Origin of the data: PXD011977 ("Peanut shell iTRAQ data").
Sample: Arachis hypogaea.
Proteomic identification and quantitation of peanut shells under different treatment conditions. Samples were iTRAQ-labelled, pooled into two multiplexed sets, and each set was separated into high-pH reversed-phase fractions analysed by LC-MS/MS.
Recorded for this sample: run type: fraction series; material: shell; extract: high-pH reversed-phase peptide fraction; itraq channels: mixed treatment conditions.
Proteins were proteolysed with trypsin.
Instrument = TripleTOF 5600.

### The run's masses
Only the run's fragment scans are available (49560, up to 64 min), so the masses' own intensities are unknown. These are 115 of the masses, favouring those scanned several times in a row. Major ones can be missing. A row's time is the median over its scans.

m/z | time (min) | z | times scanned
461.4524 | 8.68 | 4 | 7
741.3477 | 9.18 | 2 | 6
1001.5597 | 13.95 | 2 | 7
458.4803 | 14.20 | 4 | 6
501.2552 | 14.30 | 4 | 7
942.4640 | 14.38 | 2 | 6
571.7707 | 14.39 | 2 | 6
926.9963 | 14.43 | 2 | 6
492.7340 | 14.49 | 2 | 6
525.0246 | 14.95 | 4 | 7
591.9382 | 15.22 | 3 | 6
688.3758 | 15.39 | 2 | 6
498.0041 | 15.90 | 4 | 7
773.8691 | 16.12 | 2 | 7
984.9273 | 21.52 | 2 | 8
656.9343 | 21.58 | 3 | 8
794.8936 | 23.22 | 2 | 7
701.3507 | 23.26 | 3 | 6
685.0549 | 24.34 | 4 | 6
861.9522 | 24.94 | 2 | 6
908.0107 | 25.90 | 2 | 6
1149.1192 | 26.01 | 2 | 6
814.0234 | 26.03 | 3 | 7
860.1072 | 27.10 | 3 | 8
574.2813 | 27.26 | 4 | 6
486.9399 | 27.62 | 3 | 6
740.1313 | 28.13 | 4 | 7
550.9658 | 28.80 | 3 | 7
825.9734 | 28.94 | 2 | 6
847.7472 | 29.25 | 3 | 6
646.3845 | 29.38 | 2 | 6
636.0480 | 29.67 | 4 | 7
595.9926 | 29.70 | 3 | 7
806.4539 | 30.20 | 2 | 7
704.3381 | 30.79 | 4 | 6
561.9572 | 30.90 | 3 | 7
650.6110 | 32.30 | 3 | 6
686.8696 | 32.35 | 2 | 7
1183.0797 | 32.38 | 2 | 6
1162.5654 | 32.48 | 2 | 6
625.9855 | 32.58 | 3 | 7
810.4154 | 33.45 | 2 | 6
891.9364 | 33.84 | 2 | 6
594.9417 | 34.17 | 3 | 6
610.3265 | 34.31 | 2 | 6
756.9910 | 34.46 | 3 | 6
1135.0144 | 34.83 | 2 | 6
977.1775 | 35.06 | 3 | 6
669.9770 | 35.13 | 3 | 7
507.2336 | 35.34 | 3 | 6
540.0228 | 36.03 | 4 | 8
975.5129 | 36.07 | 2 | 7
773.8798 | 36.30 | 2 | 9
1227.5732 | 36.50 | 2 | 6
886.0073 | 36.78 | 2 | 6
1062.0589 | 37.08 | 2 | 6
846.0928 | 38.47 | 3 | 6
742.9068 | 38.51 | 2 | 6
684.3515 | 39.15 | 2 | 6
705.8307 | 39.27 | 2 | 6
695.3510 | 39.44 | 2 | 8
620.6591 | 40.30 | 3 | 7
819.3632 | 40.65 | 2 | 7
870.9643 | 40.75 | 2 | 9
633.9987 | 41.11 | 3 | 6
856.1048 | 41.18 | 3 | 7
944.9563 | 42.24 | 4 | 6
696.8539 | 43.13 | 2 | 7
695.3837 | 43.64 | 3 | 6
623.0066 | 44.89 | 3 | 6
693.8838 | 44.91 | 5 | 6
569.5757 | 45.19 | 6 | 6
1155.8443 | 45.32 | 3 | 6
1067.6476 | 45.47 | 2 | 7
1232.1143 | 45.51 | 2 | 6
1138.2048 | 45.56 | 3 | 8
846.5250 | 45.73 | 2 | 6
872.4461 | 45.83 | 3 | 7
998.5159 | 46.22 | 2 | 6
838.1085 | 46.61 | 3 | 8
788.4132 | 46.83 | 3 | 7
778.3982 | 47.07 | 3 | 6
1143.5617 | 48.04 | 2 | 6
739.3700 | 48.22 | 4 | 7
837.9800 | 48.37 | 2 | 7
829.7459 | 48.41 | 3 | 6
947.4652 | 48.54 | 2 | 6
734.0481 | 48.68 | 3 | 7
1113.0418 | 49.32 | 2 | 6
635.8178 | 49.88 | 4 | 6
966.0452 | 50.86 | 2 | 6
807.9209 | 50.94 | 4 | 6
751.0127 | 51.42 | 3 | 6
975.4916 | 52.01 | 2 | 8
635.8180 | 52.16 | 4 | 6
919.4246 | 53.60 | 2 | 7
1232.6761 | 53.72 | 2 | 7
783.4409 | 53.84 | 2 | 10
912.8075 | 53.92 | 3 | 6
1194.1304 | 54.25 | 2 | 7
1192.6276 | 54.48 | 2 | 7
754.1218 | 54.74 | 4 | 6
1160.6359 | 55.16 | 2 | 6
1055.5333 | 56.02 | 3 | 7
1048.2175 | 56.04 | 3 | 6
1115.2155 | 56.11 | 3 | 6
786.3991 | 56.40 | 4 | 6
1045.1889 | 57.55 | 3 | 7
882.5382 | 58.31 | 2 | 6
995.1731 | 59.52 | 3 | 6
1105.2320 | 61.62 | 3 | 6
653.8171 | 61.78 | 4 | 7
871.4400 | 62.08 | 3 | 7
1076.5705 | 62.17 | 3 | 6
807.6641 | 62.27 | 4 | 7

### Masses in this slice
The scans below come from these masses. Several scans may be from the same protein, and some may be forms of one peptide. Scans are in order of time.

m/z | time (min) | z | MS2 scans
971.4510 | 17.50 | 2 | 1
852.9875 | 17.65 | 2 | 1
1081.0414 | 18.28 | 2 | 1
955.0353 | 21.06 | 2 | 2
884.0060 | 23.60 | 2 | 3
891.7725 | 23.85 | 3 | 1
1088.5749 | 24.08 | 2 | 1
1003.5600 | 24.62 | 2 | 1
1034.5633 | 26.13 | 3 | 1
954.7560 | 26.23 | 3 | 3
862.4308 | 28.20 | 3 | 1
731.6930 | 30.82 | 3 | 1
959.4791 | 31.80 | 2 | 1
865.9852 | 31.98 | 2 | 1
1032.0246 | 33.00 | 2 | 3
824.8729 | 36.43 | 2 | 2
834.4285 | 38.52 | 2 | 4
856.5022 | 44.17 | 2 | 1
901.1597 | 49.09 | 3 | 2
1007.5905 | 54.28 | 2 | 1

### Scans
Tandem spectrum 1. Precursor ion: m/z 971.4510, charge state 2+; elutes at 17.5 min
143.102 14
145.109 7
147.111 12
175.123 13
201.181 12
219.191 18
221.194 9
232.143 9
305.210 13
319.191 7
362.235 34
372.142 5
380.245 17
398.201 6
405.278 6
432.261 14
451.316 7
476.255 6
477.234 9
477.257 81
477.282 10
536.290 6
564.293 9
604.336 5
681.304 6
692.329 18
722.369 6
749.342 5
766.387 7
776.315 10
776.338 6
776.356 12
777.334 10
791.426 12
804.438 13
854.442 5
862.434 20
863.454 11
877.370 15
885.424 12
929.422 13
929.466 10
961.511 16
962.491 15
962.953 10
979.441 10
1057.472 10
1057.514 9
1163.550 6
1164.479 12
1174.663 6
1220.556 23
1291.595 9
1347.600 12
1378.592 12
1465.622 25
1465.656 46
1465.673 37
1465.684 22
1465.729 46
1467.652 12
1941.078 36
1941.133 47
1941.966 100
Fragment annotation: 175.123 y1 | 232.143 y2 | 432.261 y4 | 766.387 y7 | 929.466 y8 | 1057.514 y10 | 1220.556 y11 | 1291.595 y12 | 1378.592 y13 | 1465.673 y14 | 362.235 b1 | 477.257 b2 | 564.293 b3 | 722.369 b5 | 885.424 b6 | 1347.600 b11 | 692.329 y6-NH3 | 749.342 y7-NH3 | 681.304 y13-NH3++ | 536.290 a3 | 962.491 precursor-H2O++ | 962.953 precursor-NH3++ | 305.210 intact tag
Proposed peptide: (+304.21)-GN(+0.98)SSAYGAYGNYSLGR
Conf.: 0.99
Protein: K Homology domain-containing protein (Ahy_B04g073237, A0A444ZQ39)

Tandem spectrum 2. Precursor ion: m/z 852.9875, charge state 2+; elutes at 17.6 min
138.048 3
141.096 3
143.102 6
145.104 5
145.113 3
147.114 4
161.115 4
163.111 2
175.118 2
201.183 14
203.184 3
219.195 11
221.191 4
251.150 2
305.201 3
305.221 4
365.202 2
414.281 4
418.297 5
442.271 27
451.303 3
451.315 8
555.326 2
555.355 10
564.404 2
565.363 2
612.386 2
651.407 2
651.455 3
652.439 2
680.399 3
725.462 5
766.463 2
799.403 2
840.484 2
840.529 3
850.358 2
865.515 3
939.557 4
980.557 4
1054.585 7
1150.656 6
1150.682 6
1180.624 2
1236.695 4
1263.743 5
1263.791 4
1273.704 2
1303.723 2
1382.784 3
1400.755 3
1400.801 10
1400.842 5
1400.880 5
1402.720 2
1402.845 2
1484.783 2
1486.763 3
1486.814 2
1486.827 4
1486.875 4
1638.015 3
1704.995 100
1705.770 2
Fragment annotation: 451.315 y1 | 564.404 y2 | 865.515 y5 | 980.557 y6 | 1150.656 y8 | 1263.743 y9 | 442.271 b1 | 555.355 b2 | 612.386 b3 | 725.462 b4 | 840.484 b5 | 1236.695 b9-H2O | 414.281 a1 | 1704.995 precursor
Proposed peptide: (+304.21)-HIGIDTEALK(+304.21)
Conf.: 0.99
Protein: aminobutyraldehyde dehydrogenase (Ahy_A06g028407, A0A445CQX5)

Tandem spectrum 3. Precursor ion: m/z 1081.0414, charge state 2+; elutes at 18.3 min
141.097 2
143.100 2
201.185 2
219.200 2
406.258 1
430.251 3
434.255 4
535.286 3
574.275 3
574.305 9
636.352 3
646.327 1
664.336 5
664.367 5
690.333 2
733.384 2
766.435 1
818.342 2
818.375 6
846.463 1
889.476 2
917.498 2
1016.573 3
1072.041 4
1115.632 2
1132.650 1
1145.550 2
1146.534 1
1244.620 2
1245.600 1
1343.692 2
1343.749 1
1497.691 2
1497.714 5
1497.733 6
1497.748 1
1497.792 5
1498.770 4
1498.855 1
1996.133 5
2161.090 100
Fragment annotation: 430.251 y4 | 574.305 y6 | 818.375 y8 | 1145.550 y11 | 1244.620 y12 | 1343.692 y13 | 1497.748 y15 | 434.255 b1 | 535.286 b2 | 664.336 b3 | 917.498 b6 | 1016.573 b7 | 1115.632 b8 | 1343.749 b10 | 646.327 b3-H2O | 406.258 a1 | 636.352 a3 | 1072.041 precursor-H2O++ | 2161.090 precursor
Proposed peptide: (+304.21)-ETEPGVVVLDEDGSPASR
Conf.: 0.99
Protein: Amidase domain-containing protein (Ahy_B10g100801, A0A444WXX6)

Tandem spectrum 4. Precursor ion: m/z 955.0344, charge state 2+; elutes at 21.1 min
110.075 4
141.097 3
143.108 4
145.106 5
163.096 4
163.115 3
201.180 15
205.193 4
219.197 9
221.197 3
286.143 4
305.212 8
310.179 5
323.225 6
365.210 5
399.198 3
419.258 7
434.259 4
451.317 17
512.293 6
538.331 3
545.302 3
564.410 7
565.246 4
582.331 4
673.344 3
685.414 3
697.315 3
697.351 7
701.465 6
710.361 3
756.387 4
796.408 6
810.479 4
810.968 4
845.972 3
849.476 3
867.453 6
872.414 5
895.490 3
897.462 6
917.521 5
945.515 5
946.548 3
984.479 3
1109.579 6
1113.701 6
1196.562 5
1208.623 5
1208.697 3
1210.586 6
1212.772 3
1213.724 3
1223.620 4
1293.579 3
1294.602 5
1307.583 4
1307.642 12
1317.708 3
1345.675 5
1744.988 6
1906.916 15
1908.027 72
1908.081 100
Fragment annotation: 451.317 y1 | 564.410 y2 | 701.465 y3 | 1113.701 y7 | 1212.772 y8 | 419.258 b1 | 582.331 b2 | 697.351 b3 | 796.408 b4 | 867.453 b5 | 1109.579 b7 | 1208.623 b8 | 1345.675 b9 | 673.344 b9++ | 1317.708 a9 | 946.548 precursor-NH3++ | 305.212 intact tag
Proposed peptide: (+304.21)-NYDVALEVHIK(+304.21)
Conf.: 0.99
Protein: fumarylacetoacetase (Ahy_B04g069550, A0A444ZCX7)

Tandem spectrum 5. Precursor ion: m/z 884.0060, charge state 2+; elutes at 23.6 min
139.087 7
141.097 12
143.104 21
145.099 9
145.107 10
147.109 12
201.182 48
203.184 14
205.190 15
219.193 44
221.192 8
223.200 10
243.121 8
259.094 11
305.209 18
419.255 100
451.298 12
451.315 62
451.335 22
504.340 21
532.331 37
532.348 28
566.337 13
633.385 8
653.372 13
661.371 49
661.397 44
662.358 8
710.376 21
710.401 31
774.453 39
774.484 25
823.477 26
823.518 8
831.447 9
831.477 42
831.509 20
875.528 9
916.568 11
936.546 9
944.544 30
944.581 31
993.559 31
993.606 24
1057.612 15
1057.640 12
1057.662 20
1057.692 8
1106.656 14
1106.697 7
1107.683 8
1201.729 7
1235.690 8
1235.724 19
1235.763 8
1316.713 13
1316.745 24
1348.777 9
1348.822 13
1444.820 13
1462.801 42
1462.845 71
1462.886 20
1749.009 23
Fragment annotation: 451.315 y1 | 566.337 y2 | 653.372 y3 | 710.401 y4 | 823.477 y5 | 936.546 y6 | 993.606 y7 | 1106.656 y8 | 1235.724 y9 | 1348.777 y10 | 419.255 b1 | 532.348 b2 | 661.371 b3 | 774.453 b4 | 831.477 b5 | 944.581 b6 | 1057.662 b7 | 1201.729 b9 | 1316.745 b10 | 504.340 a2 | 633.385 a3 | 916.568 a6 | 875.528 precursor-NH3++ | 305.209 intact tag
Proposed peptide: (+304.21)-NIEIGIIGSDK(+304.21)
Conf.: 0.99
Protein: Proteasome alpha-type subunits domain-containing protein (Ahy_A07g036828, A0A445CH21)

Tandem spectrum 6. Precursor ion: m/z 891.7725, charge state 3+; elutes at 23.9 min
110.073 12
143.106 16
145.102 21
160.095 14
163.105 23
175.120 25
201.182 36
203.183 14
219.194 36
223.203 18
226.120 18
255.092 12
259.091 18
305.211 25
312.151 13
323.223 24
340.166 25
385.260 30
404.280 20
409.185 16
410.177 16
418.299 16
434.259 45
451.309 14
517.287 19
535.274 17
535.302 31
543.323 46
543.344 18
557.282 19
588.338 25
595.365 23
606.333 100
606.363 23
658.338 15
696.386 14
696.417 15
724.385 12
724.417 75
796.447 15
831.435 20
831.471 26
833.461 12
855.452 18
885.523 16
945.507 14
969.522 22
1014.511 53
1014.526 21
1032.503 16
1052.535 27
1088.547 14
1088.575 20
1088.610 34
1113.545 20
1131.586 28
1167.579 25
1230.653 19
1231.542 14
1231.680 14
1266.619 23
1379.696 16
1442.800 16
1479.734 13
Fragment annotation: 175.120 y1 | 385.260 y3 | 724.417 y6 | 855.452 y7 | 969.522 y8 | 1231.542 y10 | 434.259 b1 | 535.302 b2 | 606.333 b3 | 831.435 b5 | 945.507 b6 | 1032.503 b7 | 1131.586 b8 | 1230.653 b9 | 1442.800 b11 | 1052.535 y9-CH4SO | 1266.619 y11-CH4SO | 1379.696 y12-CH4SO | 517.287 b2-H2O | 588.338 b3-H2O | 1014.511 b7-H2O | 1113.545 b8-H2O | 340.166 int. PQN | 305.211 intact tag
Proposed peptide: (+304.21)-ETAPQNSVVIVDM(+15.99)NMPNQPLR
Conf.: 0.95
Protein: Clathrin heavy chain (Ahy_A07g031850, A0A445C5B9)

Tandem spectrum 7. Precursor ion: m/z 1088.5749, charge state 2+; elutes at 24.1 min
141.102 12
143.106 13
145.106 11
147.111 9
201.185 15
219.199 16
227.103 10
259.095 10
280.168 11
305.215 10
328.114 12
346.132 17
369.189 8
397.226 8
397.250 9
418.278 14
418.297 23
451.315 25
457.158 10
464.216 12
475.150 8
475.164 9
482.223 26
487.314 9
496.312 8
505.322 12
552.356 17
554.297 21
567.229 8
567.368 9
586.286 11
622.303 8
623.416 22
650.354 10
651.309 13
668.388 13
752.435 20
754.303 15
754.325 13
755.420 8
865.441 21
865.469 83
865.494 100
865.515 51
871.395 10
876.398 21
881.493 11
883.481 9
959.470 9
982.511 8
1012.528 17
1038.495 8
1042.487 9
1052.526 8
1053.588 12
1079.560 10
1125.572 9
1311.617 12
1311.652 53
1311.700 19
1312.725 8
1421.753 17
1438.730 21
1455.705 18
Fragment annotation: 554.297 y5 | 865.494 y8 | 1421.753 y13 | 418.297 b1 | 505.322 b2 | 668.388 b3 | 755.420 b4 | 883.481 b5 | 1012.528 b6 | 1125.572 b7 | 1311.652 b9 | 369.189 y3-NH3 | 650.354 y6-NH3 | 871.395 y16-NH3++ | 487.314 b2-H2O | 865.469 b5-H2O | 1079.560 precursor-H2O++ | 305.215 intact tag
Proposed peptide: (+304.21)-ISYSQEIADPTLPANPR
Conf.: 0.99
Protein: Protein SCAI (Ahy_B09g095479, A0A444XEL2)

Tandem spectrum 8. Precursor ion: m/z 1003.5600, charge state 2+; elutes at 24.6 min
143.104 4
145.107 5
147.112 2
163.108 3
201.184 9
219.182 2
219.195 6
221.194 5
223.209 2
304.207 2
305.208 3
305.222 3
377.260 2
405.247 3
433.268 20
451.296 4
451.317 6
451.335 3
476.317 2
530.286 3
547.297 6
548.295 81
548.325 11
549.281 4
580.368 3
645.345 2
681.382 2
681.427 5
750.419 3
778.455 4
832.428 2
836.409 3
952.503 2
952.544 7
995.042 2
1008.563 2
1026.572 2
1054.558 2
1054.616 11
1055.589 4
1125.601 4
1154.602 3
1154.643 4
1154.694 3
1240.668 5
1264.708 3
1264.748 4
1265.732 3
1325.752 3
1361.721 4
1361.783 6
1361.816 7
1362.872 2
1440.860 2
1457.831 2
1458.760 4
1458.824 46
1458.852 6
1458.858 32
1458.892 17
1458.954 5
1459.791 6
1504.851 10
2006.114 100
Fragment annotation: 451.317 y1 | 580.368 y2 | 681.427 y3 | 1054.616 y6 | 1264.748 y8 | 1361.783 y9 | 681.382 y9++ | 1458.852 y10 | 433.268 b1 | 548.295 b2 | 645.345 b3 | 952.544 b6 | 1325.752 b9 | 1440.860 y10-H2O | 778.455 y11-H2O++ | 530.286 b2-H2O | 995.042 precursor-NH3++ | 405.247 int. PPPL | 305.208 intact tag | 1265.732 y8 iso1
Proposed peptide: (+304.21)-QDPPPLPYLTEK(+304.21)
Conf.: 0.99
Protein: fumarylacetoacetase (Ahy_B04g069550, A0A444ZCX7)

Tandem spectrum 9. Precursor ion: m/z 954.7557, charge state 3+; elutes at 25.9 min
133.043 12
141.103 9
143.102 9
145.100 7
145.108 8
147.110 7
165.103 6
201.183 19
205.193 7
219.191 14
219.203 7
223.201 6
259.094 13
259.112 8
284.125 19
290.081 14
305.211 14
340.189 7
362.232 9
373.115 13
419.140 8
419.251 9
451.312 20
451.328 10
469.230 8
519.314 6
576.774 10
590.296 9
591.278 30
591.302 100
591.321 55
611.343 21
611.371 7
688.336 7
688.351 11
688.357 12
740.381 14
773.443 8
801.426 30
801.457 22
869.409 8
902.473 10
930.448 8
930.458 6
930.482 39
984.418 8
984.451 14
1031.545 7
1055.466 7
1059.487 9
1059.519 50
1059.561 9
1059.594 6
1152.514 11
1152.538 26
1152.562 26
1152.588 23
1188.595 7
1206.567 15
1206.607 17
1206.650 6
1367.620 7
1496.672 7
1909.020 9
Fragment annotation: 451.312 y1 | 611.343 y2 | 740.381 y3 | 869.409 y4 | 984.451 y5 | 1055.466 y6 | 1152.562 y7 | 576.774 y7++ | 1367.620 y9 | 1496.672 y10 | 362.232 b1 | 419.251 b2 | 591.302 b4 | 688.357 b5 | 801.426 b6 | 930.482 b7 | 1059.519 b8 | 1206.607 b9 | 1188.595 b9-H2O | 773.443 a6 | 902.473 a7 | 259.094 int. EE | 284.125 int. PAD | 290.081 int. C(+57.02)E | 340.189 int. PLE | 469.230 int. PLEE | 133.043 imm(C(cam)) | 305.211 intact tag
Proposed peptide: (+304.21)-GGGDPLEEFC(+57.02)ETNPADEEC(+57.02)K(+304.21)
Conf.: 0.99
Protein: Glyceraldehyde-3-phosphate dehydrogenase (Ahy_A07g034900, A0A445CD15)

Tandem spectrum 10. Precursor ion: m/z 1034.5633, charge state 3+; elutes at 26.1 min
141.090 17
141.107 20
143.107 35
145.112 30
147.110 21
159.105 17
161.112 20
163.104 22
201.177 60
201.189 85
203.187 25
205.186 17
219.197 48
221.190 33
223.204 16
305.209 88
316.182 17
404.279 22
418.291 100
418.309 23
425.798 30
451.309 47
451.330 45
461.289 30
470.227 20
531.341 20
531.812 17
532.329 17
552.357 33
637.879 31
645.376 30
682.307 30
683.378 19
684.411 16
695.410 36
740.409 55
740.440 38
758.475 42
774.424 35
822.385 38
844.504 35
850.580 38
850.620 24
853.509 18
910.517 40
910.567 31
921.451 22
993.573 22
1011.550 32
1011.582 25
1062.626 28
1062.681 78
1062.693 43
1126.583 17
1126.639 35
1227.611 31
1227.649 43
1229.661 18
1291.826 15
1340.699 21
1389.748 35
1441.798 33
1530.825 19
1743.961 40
Fragment annotation: 451.309 y1 | 552.357 y2 | 683.378 y3 | 740.440 y4 | 853.509 y5 | 910.517 y6 | 1011.582 y7 | 1126.583 y8 | 1227.649 y9 | 1340.699 y10 | 1441.798 y11 | 418.291 b1 | 850.580 b2 | 425.798 b2++ | 1062.681 b4 | 637.879 b6++ | 1389.748 b7 | 695.410 b7++ | 774.424 b9++ | 993.573 y7-H2O | 1011.550 y17-H2O++ | 1530.825 b9-NH3 | 1743.961 b11-H2O | 316.182 int. TIT | 645.376 int. K(+304.21)PD | 305.209 intact tag
Proposed peptide: (+304.21)-IK(+304.21)PDPDN(+0.98)GTITITDTGIGMTK(+304.21)
Conf.: 0.98
Protein: Histidine kinase/HSP90-like ATPase domain-containing protein (Ahy_B05g076766, A0A444Z3X1)

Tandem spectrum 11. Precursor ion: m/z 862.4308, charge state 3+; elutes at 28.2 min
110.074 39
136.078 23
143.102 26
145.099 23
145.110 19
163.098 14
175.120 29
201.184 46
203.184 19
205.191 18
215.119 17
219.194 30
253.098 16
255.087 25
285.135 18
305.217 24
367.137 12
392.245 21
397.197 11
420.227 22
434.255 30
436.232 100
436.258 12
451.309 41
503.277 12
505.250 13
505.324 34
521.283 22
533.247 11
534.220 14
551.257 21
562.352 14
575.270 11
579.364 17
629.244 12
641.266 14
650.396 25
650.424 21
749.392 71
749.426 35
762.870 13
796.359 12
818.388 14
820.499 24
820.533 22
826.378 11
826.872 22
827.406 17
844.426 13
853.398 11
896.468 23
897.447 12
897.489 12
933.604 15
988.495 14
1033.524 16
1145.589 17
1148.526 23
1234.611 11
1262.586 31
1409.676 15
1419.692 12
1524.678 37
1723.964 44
Fragment annotation: 451.309 y1 | 579.364 y2 | 650.424 y3 | 820.533 y5 | 933.604 y6 | 434.255 b1 | 521.283 b2 | 749.392 b4 | 896.468 b5 | 1033.524 b6 | 1148.526 b7 | 1262.586 b8 | 1409.676 b9 | 1524.678 b10 | 762.870 b10++ | 826.872 b11++ | 562.352 y2-NH3 | 503.277 b2-H2O | 818.388 b11-NH3++ | 1234.611 a8 | 367.137 int. HDN
Proposed peptide: (+304.21)-ESIDFHDNFDQIGLAQK(+304.21)
Conf.: 0.99
Protein: a variant or close relative of Clathrin heavy chain (Ahy_A07g031850, A0A445C5B9)

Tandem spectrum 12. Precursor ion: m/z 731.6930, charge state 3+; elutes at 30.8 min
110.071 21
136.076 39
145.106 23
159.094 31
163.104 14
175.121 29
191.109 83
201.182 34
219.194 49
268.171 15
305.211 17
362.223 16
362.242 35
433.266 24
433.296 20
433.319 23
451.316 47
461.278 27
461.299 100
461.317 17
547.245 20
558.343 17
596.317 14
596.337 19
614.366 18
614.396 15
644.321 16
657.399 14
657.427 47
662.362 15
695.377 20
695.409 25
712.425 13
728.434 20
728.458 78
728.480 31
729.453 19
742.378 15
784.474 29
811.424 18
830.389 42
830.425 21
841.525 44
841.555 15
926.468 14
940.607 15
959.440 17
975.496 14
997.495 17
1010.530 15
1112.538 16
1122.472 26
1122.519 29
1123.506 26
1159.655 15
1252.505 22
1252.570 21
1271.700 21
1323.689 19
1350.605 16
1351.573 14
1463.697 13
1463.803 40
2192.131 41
Fragment annotation: 175.121 y1 | 811.424 y7 | 926.468 y8 | 997.495 y9 | 1112.538 y10 | 433.266 b1 | 596.337 b2 | 695.409 b3 | 1010.530 b5 | 136.076 imm(Y) | 159.094 imm(W) | 305.211 intact tag
Proposed peptide: (+304.21)-QYVWEADADSSSYVIR
Conf.: 0.90
Protein: Histidine kinase/HSP90-like ATPase domain-containing protein (Ahy_B05g076766, A0A444Z3X1)

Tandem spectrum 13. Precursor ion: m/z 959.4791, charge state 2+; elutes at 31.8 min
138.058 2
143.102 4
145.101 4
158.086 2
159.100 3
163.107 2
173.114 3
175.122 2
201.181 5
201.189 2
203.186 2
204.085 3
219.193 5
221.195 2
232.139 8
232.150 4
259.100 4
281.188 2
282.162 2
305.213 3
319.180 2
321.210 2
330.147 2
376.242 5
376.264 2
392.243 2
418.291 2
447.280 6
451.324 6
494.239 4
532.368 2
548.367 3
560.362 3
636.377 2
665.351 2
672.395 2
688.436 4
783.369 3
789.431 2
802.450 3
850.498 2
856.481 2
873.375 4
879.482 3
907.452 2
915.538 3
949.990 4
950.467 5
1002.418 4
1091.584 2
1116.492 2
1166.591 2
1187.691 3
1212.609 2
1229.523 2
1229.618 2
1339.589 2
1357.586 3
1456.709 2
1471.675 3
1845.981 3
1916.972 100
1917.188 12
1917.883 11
Fragment annotation: 175.122 y1 | 232.139 y2 | 494.239 y4 | 873.375 y7 | 1002.418 y8 | 1229.523 y10 | 1357.586 y11 | 376.242 b1 | 447.280 b2 | 560.362 b3 | 688.436 b4 | 802.450 b5 | 915.538 b6 | 158.086 y1-NH3 | 330.147 y3-NH3 | 1339.589 y11-H2O | 532.368 a3 | 949.990 precursor-H2O++ | 950.467 precursor-NH3++ | 305.213 intact tag
Proposed peptide: (+304.21)-AALQNLESYEFDGR with an M+1 precursor
Conf.: 0.99
Protein: RRM domain-containing protein (Ahy_A08g038465, A0A445BTI0)

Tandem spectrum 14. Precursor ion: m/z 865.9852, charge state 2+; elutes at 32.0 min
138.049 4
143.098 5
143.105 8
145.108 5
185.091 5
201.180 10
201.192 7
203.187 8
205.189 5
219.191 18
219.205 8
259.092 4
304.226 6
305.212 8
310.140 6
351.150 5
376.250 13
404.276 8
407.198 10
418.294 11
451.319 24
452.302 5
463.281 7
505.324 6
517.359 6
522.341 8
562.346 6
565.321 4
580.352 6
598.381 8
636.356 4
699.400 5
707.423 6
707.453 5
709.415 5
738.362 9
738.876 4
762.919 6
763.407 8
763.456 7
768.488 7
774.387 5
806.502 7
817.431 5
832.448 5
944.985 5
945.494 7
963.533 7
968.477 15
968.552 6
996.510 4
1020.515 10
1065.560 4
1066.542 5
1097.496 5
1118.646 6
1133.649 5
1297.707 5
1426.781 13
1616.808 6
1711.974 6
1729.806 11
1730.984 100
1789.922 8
Fragment annotation: 451.319 y1 | 598.381 y2 | 768.488 y4 | 376.250 b1 | 463.281 b2 | 763.407 b4 | 963.533 b6 | 1020.515 b7 | 1133.649 b8 | 832.448 b5-H2O | 945.494 b6-H2O | 305.212 intact tag
Proposed peptide: (+304.21)-ASWNSIGIFK(+304.21)
Conf.: 0.99
Protein: Histone-binding protein RBBP4-like N-terminal domain-containing protein (Ahy_B02g057506, A0A445ACE3)

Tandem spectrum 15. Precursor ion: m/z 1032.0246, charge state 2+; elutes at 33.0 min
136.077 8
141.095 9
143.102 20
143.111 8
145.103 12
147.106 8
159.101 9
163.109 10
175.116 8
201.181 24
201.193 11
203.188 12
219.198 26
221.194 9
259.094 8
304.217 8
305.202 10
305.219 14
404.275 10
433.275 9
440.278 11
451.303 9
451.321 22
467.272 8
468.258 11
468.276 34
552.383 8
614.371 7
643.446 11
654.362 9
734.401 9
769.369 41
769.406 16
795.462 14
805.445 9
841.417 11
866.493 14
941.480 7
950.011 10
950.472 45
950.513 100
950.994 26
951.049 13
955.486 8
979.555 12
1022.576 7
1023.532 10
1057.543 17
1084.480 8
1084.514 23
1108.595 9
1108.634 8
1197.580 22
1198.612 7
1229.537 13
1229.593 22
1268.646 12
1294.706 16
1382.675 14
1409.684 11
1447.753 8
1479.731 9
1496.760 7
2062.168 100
Fragment annotation: 451.321 y1 | 552.383 y2 | 795.462 y4 | 866.493 y5 | 979.555 y6 | 1108.634 y7 | 1294.706 y8 | 1409.684 y9 | 468.276 b1 | 654.362 b2 | 769.369 b3 | 955.486 b4 | 1084.514 b5 | 1197.580 b6 | 1268.646 b7 | 1382.675 b8 | 440.278 a1 | 1023.532 precursor-NH3++ | 136.077 imm(Y) | 305.219 intact tag
Proposed peptide: (+304.21)-YWDWELANETK(+304.21)
Conf.: 0.99
Protein: Histidine kinase/HSP90-like ATPase domain-containing protein (Ahy_B05g076766, A0A444Z3X1)

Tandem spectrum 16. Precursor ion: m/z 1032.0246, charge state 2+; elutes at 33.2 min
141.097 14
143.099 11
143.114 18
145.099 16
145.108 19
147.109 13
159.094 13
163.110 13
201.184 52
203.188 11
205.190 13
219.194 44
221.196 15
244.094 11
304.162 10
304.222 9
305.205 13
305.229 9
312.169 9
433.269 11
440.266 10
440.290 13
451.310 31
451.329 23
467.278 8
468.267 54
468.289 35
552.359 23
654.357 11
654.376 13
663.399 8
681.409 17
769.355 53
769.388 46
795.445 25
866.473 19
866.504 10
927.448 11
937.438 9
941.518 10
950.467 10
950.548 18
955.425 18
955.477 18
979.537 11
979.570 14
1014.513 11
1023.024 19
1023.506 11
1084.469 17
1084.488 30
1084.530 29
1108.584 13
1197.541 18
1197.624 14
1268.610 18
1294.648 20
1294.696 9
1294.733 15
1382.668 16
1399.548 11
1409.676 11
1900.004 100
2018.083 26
Same precursor as scan 15 and at about the same time. Shared peaks include scan 15's b4, b8, y1, y4, y5, y6, y8 and y9.
Fragment annotation: 451.310 y1 | 552.359 y2 | 681.409 y3 | 795.445 y4 | 866.504 y5 | 979.570 y6 | 1108.584 y7 | 1294.696 y8 | 1409.676 y9 | 468.267 b1 | 654.357 b2 | 769.388 b3 | 955.477 b4 | 1084.488 b5 | 1197.624 b6 | 1268.610 b7 | 1382.668 b8 | 663.399 y3-H2O | 937.438 b4-H2O | 440.290 a1 | 1023.024 precursor-H2O++ | 1023.506 precursor-NH3++ | 159.094 imm(W)
Proposed peptide: (+304.21)-YWDWELANETK(+304.21)
Conf.: 0.99
Protein: Histidine kinase/HSP90-like ATPase domain-containing protein (Ahy_B05g076766, A0A444Z3X1)

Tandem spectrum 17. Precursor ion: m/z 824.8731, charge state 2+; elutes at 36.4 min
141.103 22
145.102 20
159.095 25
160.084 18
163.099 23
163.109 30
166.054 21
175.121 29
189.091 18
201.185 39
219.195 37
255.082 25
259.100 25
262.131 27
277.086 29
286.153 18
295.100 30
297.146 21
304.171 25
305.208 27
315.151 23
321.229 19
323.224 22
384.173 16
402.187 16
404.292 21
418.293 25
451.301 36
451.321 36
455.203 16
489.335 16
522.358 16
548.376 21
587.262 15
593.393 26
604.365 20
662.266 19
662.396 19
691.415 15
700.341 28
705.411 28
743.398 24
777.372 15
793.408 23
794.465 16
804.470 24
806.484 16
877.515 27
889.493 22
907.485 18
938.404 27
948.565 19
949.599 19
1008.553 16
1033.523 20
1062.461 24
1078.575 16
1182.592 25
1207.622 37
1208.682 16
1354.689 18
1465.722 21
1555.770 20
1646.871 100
Fragment annotation: 166.054 y1 | 295.100 y2 | 418.293 b1 | 705.411 b4 | 806.484 b5 | 907.485 b6 | 1207.622 b8 | 1354.689 b9 | 277.086 y2-H2O | 889.493 b6-H2O | 1465.722 b10-H2O | 548.376 a3 | 305.208 intact tag
Proposed peptide: (+304.21)-LSAETTWNFEM(+15.99)
Conf.: 0.99
Protein: Uncharacterized protein (Ahy_B06g086102, A0A444YWP8)

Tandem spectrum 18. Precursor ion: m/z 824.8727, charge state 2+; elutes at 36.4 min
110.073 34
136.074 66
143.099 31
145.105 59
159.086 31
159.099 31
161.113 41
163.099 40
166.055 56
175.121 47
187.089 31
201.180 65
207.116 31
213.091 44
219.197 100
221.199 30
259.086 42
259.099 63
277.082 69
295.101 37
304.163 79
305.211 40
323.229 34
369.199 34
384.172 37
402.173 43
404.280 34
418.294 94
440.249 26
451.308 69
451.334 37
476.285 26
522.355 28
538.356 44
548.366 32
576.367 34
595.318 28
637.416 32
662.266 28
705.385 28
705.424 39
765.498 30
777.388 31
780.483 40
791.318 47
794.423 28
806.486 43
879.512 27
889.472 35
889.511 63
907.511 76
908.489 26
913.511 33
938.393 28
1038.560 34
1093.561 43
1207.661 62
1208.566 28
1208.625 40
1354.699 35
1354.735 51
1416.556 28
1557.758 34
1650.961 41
Same precursor as scan 17 and at about the same time. Shared peaks include that scan's b1, b4, b5, b9, y1 and y2.
Fragment annotation: 166.055 y1 | 295.101 y2 | 418.294 b1 | 576.367 b3 | 705.424 b4 | 806.486 b5 | 907.511 b6 | 1093.561 b7 | 1207.661 b8 | 1354.699 b9 | 277.082 y2-H2O | 889.511 b6-H2O | 548.366 a3 | 879.512 a6 | 305.211 intact tag
Proposed peptide: (+304.21)-LSAETTWNFEM(+15.99)
Conf.: 0.99
Protein: Uncharacterized protein (Ahy_B06g086102, A0A444YWP8)

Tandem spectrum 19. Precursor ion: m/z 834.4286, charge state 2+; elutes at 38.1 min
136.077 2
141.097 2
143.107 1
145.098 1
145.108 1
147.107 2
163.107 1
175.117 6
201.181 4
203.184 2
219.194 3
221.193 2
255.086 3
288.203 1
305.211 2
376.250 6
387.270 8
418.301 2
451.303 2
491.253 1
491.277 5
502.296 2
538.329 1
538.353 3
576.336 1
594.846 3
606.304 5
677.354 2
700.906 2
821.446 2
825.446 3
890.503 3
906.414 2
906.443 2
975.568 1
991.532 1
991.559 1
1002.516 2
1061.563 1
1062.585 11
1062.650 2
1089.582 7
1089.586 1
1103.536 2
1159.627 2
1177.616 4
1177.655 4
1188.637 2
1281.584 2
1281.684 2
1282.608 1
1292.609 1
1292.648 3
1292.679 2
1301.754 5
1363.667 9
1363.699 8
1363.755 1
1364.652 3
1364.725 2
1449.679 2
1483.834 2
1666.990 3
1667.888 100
Fragment annotation: 175.117 y1 | 288.203 y2 | 387.270 y3 | 502.296 y4 | 890.503 y7 | 991.559 y8 | 1062.585 y9 | 1177.616 y10 | 1292.648 y11 | 376.250 b1 | 491.277 b2 | 606.304 b3 | 677.354 b4 | 906.443 b6 | 1159.627 y10-H2O | 1363.667 b10-NH3 | 825.446 precursor-H2O++ | 1667.888 precursor | 305.211 intact tag | 1364.652 b10-NH3 iso1
Proposed peptide: (+304.21)-ADDATQFLDVIR
Conf.: 0.99
Protein: Clathrin heavy chain (Ahy_A07g031850, A0A445C5B9)

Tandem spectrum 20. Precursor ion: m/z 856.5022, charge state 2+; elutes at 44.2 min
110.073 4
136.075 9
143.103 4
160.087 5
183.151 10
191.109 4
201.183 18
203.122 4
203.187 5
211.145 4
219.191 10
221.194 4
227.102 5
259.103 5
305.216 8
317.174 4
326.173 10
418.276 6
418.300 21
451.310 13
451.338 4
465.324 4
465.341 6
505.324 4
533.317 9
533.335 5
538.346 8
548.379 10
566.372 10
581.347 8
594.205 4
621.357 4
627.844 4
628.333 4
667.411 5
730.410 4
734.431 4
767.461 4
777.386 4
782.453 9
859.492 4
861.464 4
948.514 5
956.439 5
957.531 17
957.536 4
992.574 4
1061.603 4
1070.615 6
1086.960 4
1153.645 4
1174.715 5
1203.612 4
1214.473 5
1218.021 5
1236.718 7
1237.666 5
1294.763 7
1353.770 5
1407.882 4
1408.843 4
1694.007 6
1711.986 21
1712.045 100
Fragment annotation: 451.310 y1 | 538.346 y2 | 1294.763 y9 | 418.300 b1 | 533.317 b2 | 861.464 b5 | 948.514 b6 | 1061.603 b7 | 1174.715 b8 | 581.347 y8-H2O++ | 505.324 a2 | 1712.045 precursor
Proposed peptide: (+304.21)-LDSLQSLLSK(+304.21)
Conf.: 0.99
Protein: t-SNARE coiled-coil homology domain-containing protein (Ahy_A01g004673, A0A445EWR8)

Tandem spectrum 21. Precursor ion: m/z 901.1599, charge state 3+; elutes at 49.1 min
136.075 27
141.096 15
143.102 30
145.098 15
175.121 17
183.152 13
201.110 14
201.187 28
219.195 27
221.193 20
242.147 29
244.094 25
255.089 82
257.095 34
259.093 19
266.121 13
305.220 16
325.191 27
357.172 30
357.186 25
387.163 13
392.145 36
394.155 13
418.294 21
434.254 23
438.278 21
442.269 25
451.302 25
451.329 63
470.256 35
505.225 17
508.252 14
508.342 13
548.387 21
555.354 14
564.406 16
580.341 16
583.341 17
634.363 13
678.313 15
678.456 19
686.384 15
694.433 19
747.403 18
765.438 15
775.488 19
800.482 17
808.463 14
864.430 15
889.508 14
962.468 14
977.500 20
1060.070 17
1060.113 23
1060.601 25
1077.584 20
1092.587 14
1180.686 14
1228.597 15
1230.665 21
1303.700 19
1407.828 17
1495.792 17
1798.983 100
Fragment annotation: 451.329 y1 | 564.406 y2 | 678.456 y3 | 1303.700 y9 | 1060.113 y16++ | 1230.665 y19++ | 242.147 b2 | 357.172 b3 | 470.256 b4 | 583.341 b5 | 889.508 b8-H2O | 634.363 b11-H2O++ | 1060.601 b19-H2O++ | 555.354 a5
Proposed peptide: LQDILPNIIHQLGPDNLENLK(+304.21)
Conf.: 0.90
Protein: Nascent polypeptide-associated complex subunit beta (Ahy_A03g016874, A0A445E4V3)

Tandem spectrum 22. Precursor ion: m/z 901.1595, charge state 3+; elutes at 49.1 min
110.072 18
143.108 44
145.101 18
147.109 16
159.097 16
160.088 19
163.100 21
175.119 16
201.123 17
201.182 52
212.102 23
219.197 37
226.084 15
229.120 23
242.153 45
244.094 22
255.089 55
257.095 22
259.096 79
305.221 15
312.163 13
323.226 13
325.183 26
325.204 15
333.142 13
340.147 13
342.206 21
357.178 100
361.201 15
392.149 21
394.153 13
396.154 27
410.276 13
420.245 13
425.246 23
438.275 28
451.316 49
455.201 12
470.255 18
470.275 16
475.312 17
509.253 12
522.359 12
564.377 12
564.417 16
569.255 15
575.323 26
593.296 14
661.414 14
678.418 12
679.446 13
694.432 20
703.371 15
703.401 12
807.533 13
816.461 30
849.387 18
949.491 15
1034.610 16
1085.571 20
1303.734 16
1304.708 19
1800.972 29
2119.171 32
Same precursor as scan 21 and at about the same time. Recurring here: that scan's b2, b3, b4 and y2.
Fragment annotation: 451.316 y1 | 564.417 y2 | 678.418 y3 | 1034.610 y6 | 575.323 y7++ | 1303.734 y9 | 2119.171 y16 | 242.153 b2 | 357.178 b3 | 470.255 b4 | 661.414 y3-NH3 | 340.147 b3-NH3 | 325.183 int. LPN | 342.206 int. DIL | 438.275 int. ILPN | 569.255 int. PDNLE | 110.072 imm(H)
Proposed peptide: LQDILPNIIHQLGPDNLENLK(+304.21)
Conf.: 0.99
Protein: Nascent polypeptide-associated complex subunit beta (Ahy_A03g016874, A0A445E4V3)

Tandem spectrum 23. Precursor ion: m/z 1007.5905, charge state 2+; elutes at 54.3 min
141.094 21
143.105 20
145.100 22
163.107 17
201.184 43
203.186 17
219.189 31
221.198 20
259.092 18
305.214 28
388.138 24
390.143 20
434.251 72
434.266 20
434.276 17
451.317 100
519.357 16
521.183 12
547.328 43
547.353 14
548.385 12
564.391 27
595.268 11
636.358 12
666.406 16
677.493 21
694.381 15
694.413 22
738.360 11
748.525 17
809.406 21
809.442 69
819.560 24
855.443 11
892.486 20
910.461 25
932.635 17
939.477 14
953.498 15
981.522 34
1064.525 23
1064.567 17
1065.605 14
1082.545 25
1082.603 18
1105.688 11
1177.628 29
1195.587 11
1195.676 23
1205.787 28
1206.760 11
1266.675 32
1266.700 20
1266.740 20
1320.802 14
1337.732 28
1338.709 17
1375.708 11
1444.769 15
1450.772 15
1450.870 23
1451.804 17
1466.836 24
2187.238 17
Fragment annotation: 451.317 y1 | 564.391 y2 | 677.493 y3 | 748.525 y4 | 819.560 y5 | 932.635 y6 | 1205.787 y9 | 1320.802 y10 | 434.251 b1 | 547.328 b2 | 694.413 b3 | 809.442 b4 | 910.461 b5 | 981.522 b6 | 1082.545 b7 | 1195.676 b8 | 1266.700 b9 | 1337.732 b10 | 1450.772 b11 | 434.276 y1-NH3 | 1450.870 y11-NH3 | 892.486 b5-H2O | 1064.567 b7-H2O | 1177.628 b8-H2O | 519.357 a2 | 666.406 a3 | 305.214 intact tag
Proposed peptide: (+304.21)-ELFDTATLAALLK(+304.21)
Conf.: 0.99
Protein: AIG1-type G domain-containing protein (Ahy_B03g063372, A0A444ZX02)

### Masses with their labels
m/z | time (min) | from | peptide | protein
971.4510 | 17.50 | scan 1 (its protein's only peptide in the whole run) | (+304.21)-GN(+0.98)SSAYGAYGNYSLGR | K Homology domain-containing protein (A0A444ZQ39) (rests on one peptide)
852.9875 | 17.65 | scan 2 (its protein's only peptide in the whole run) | (+304.21)-HIGIDTEALK(+304.21) | aminobutyraldehyde dehydrogenase (A0A445CQX5) (rests on one peptide)
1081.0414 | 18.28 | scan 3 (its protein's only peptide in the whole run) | (+304.21)-ETEPGVVVLDEDGSPASR | Amidase domain-containing protein (A0A444WXX6) (rests on one peptide)
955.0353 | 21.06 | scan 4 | (+304.21)-NYDVALEVHIK(+304.21) | fumarylacetoacetase (A0A444ZCX7)
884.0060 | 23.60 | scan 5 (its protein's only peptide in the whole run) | (+304.21)-NIEIGIIGSDK(+304.21) | Proteasome alpha-type subunits domain-containing protein (A0A445CH21) (rests on one peptide)
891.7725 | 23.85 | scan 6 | (+304.21)-ETAPQNSVVIVDM(+15.99)NMPNQPLR | Clathrin heavy chain (A0A445C5B9)
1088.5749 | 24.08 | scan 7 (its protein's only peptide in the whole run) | (+304.21)-ISYSQEIADPTLPANPR | Protein SCAI (A0A444XEL2) (rests on one peptide)
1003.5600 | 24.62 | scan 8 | (+304.21)-QDPPPLPYLTEK(+304.21) | fumarylacetoacetase (A0A444ZCX7)
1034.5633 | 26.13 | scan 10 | (+304.21)-IK(+304.21)PDPDN(+0.98)GTITITDTGIGMTK(+304.21) | Histidine kinase/HSP90-like ATPase domain-containing protein (A0A444Z3X1)
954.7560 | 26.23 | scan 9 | (+304.21)-GGGDPLEEFC(+57.02)ETNPADEEC(+57.02)K(+304.21) | Glyceraldehyde-3-phosphate dehydrogenase (A0A445CD15)
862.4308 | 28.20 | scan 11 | (+304.21)-ESIDFHDNFDQIGLAQK(+304.21) | a variant or close relative of Clathrin heavy chain (A0A445C5B9)
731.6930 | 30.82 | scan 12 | (+304.21)-QYVWEADADSSSYVIR | Histidine kinase/HSP90-like ATPase domain-containing protein (A0A444Z3X1)
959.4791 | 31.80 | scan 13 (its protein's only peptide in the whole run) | (+304.21)-AALQNLESYEFDGR with an M+1 precursor | RRM domain-containing protein (A0A445BTI0) (rests on one peptide)
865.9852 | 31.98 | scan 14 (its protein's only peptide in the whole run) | (+304.21)-ASWNSIGIFK(+304.21) | Histone-binding protein RBBP4-like N-terminal domain-containing protein (A0A445ACE3) (rests on one peptide)
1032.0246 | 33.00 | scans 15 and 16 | (+304.21)-YWDWELANETK(+304.21) | Histidine kinase/HSP90-like ATPase domain-containing protein (A0A444Z3X1)
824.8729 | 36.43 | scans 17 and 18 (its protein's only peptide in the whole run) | (+304.21)-LSAETTWNFEM(+15.99) | Uncharacterized protein (A0A444YWP8) (rests on one peptide)
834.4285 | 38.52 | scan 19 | (+304.21)-ADDATQFLDVIR | Clathrin heavy chain (A0A445C5B9)
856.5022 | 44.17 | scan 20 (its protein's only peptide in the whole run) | (+304.21)-LDSLQSLLSK(+304.21) | t-SNARE coiled-coil homology domain-containing protein (A0A445EWR8) (rests on one peptide)
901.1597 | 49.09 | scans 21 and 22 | LQDILPNIIHQLGPDNLENLK(+304.21) | Nascent polypeptide-associated complex subunit beta (A0A445E4V3)
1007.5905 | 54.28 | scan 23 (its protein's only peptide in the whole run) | (+304.21)-ELFDTATLAALLK(+304.21) | AIG1-type G domain-containing protein (A0A444ZX02) (rests on one peptide)

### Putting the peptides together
- Scans 4 and 8: 2 peptides of fumarylacetoacetase (Ahy_B04g069550, A0A444ZCX7). These scans cover residues 368-379 and 383-393 of its 505 residues.
- Scans 6, 11 and 19: 3 peptides of Clathrin heavy chain (Ahy_A07g031850, A0A445C5B9) or of its close relatives.
- Scans 10, 12, 15 and 16: 3 peptides of Histidine kinase/HSP90-like ATPase domain-containing protein (Ahy_B05g076766, A0A444Z3X1). These scans cover residues 148-168, 232-247 and 336-346 of its 800 residues.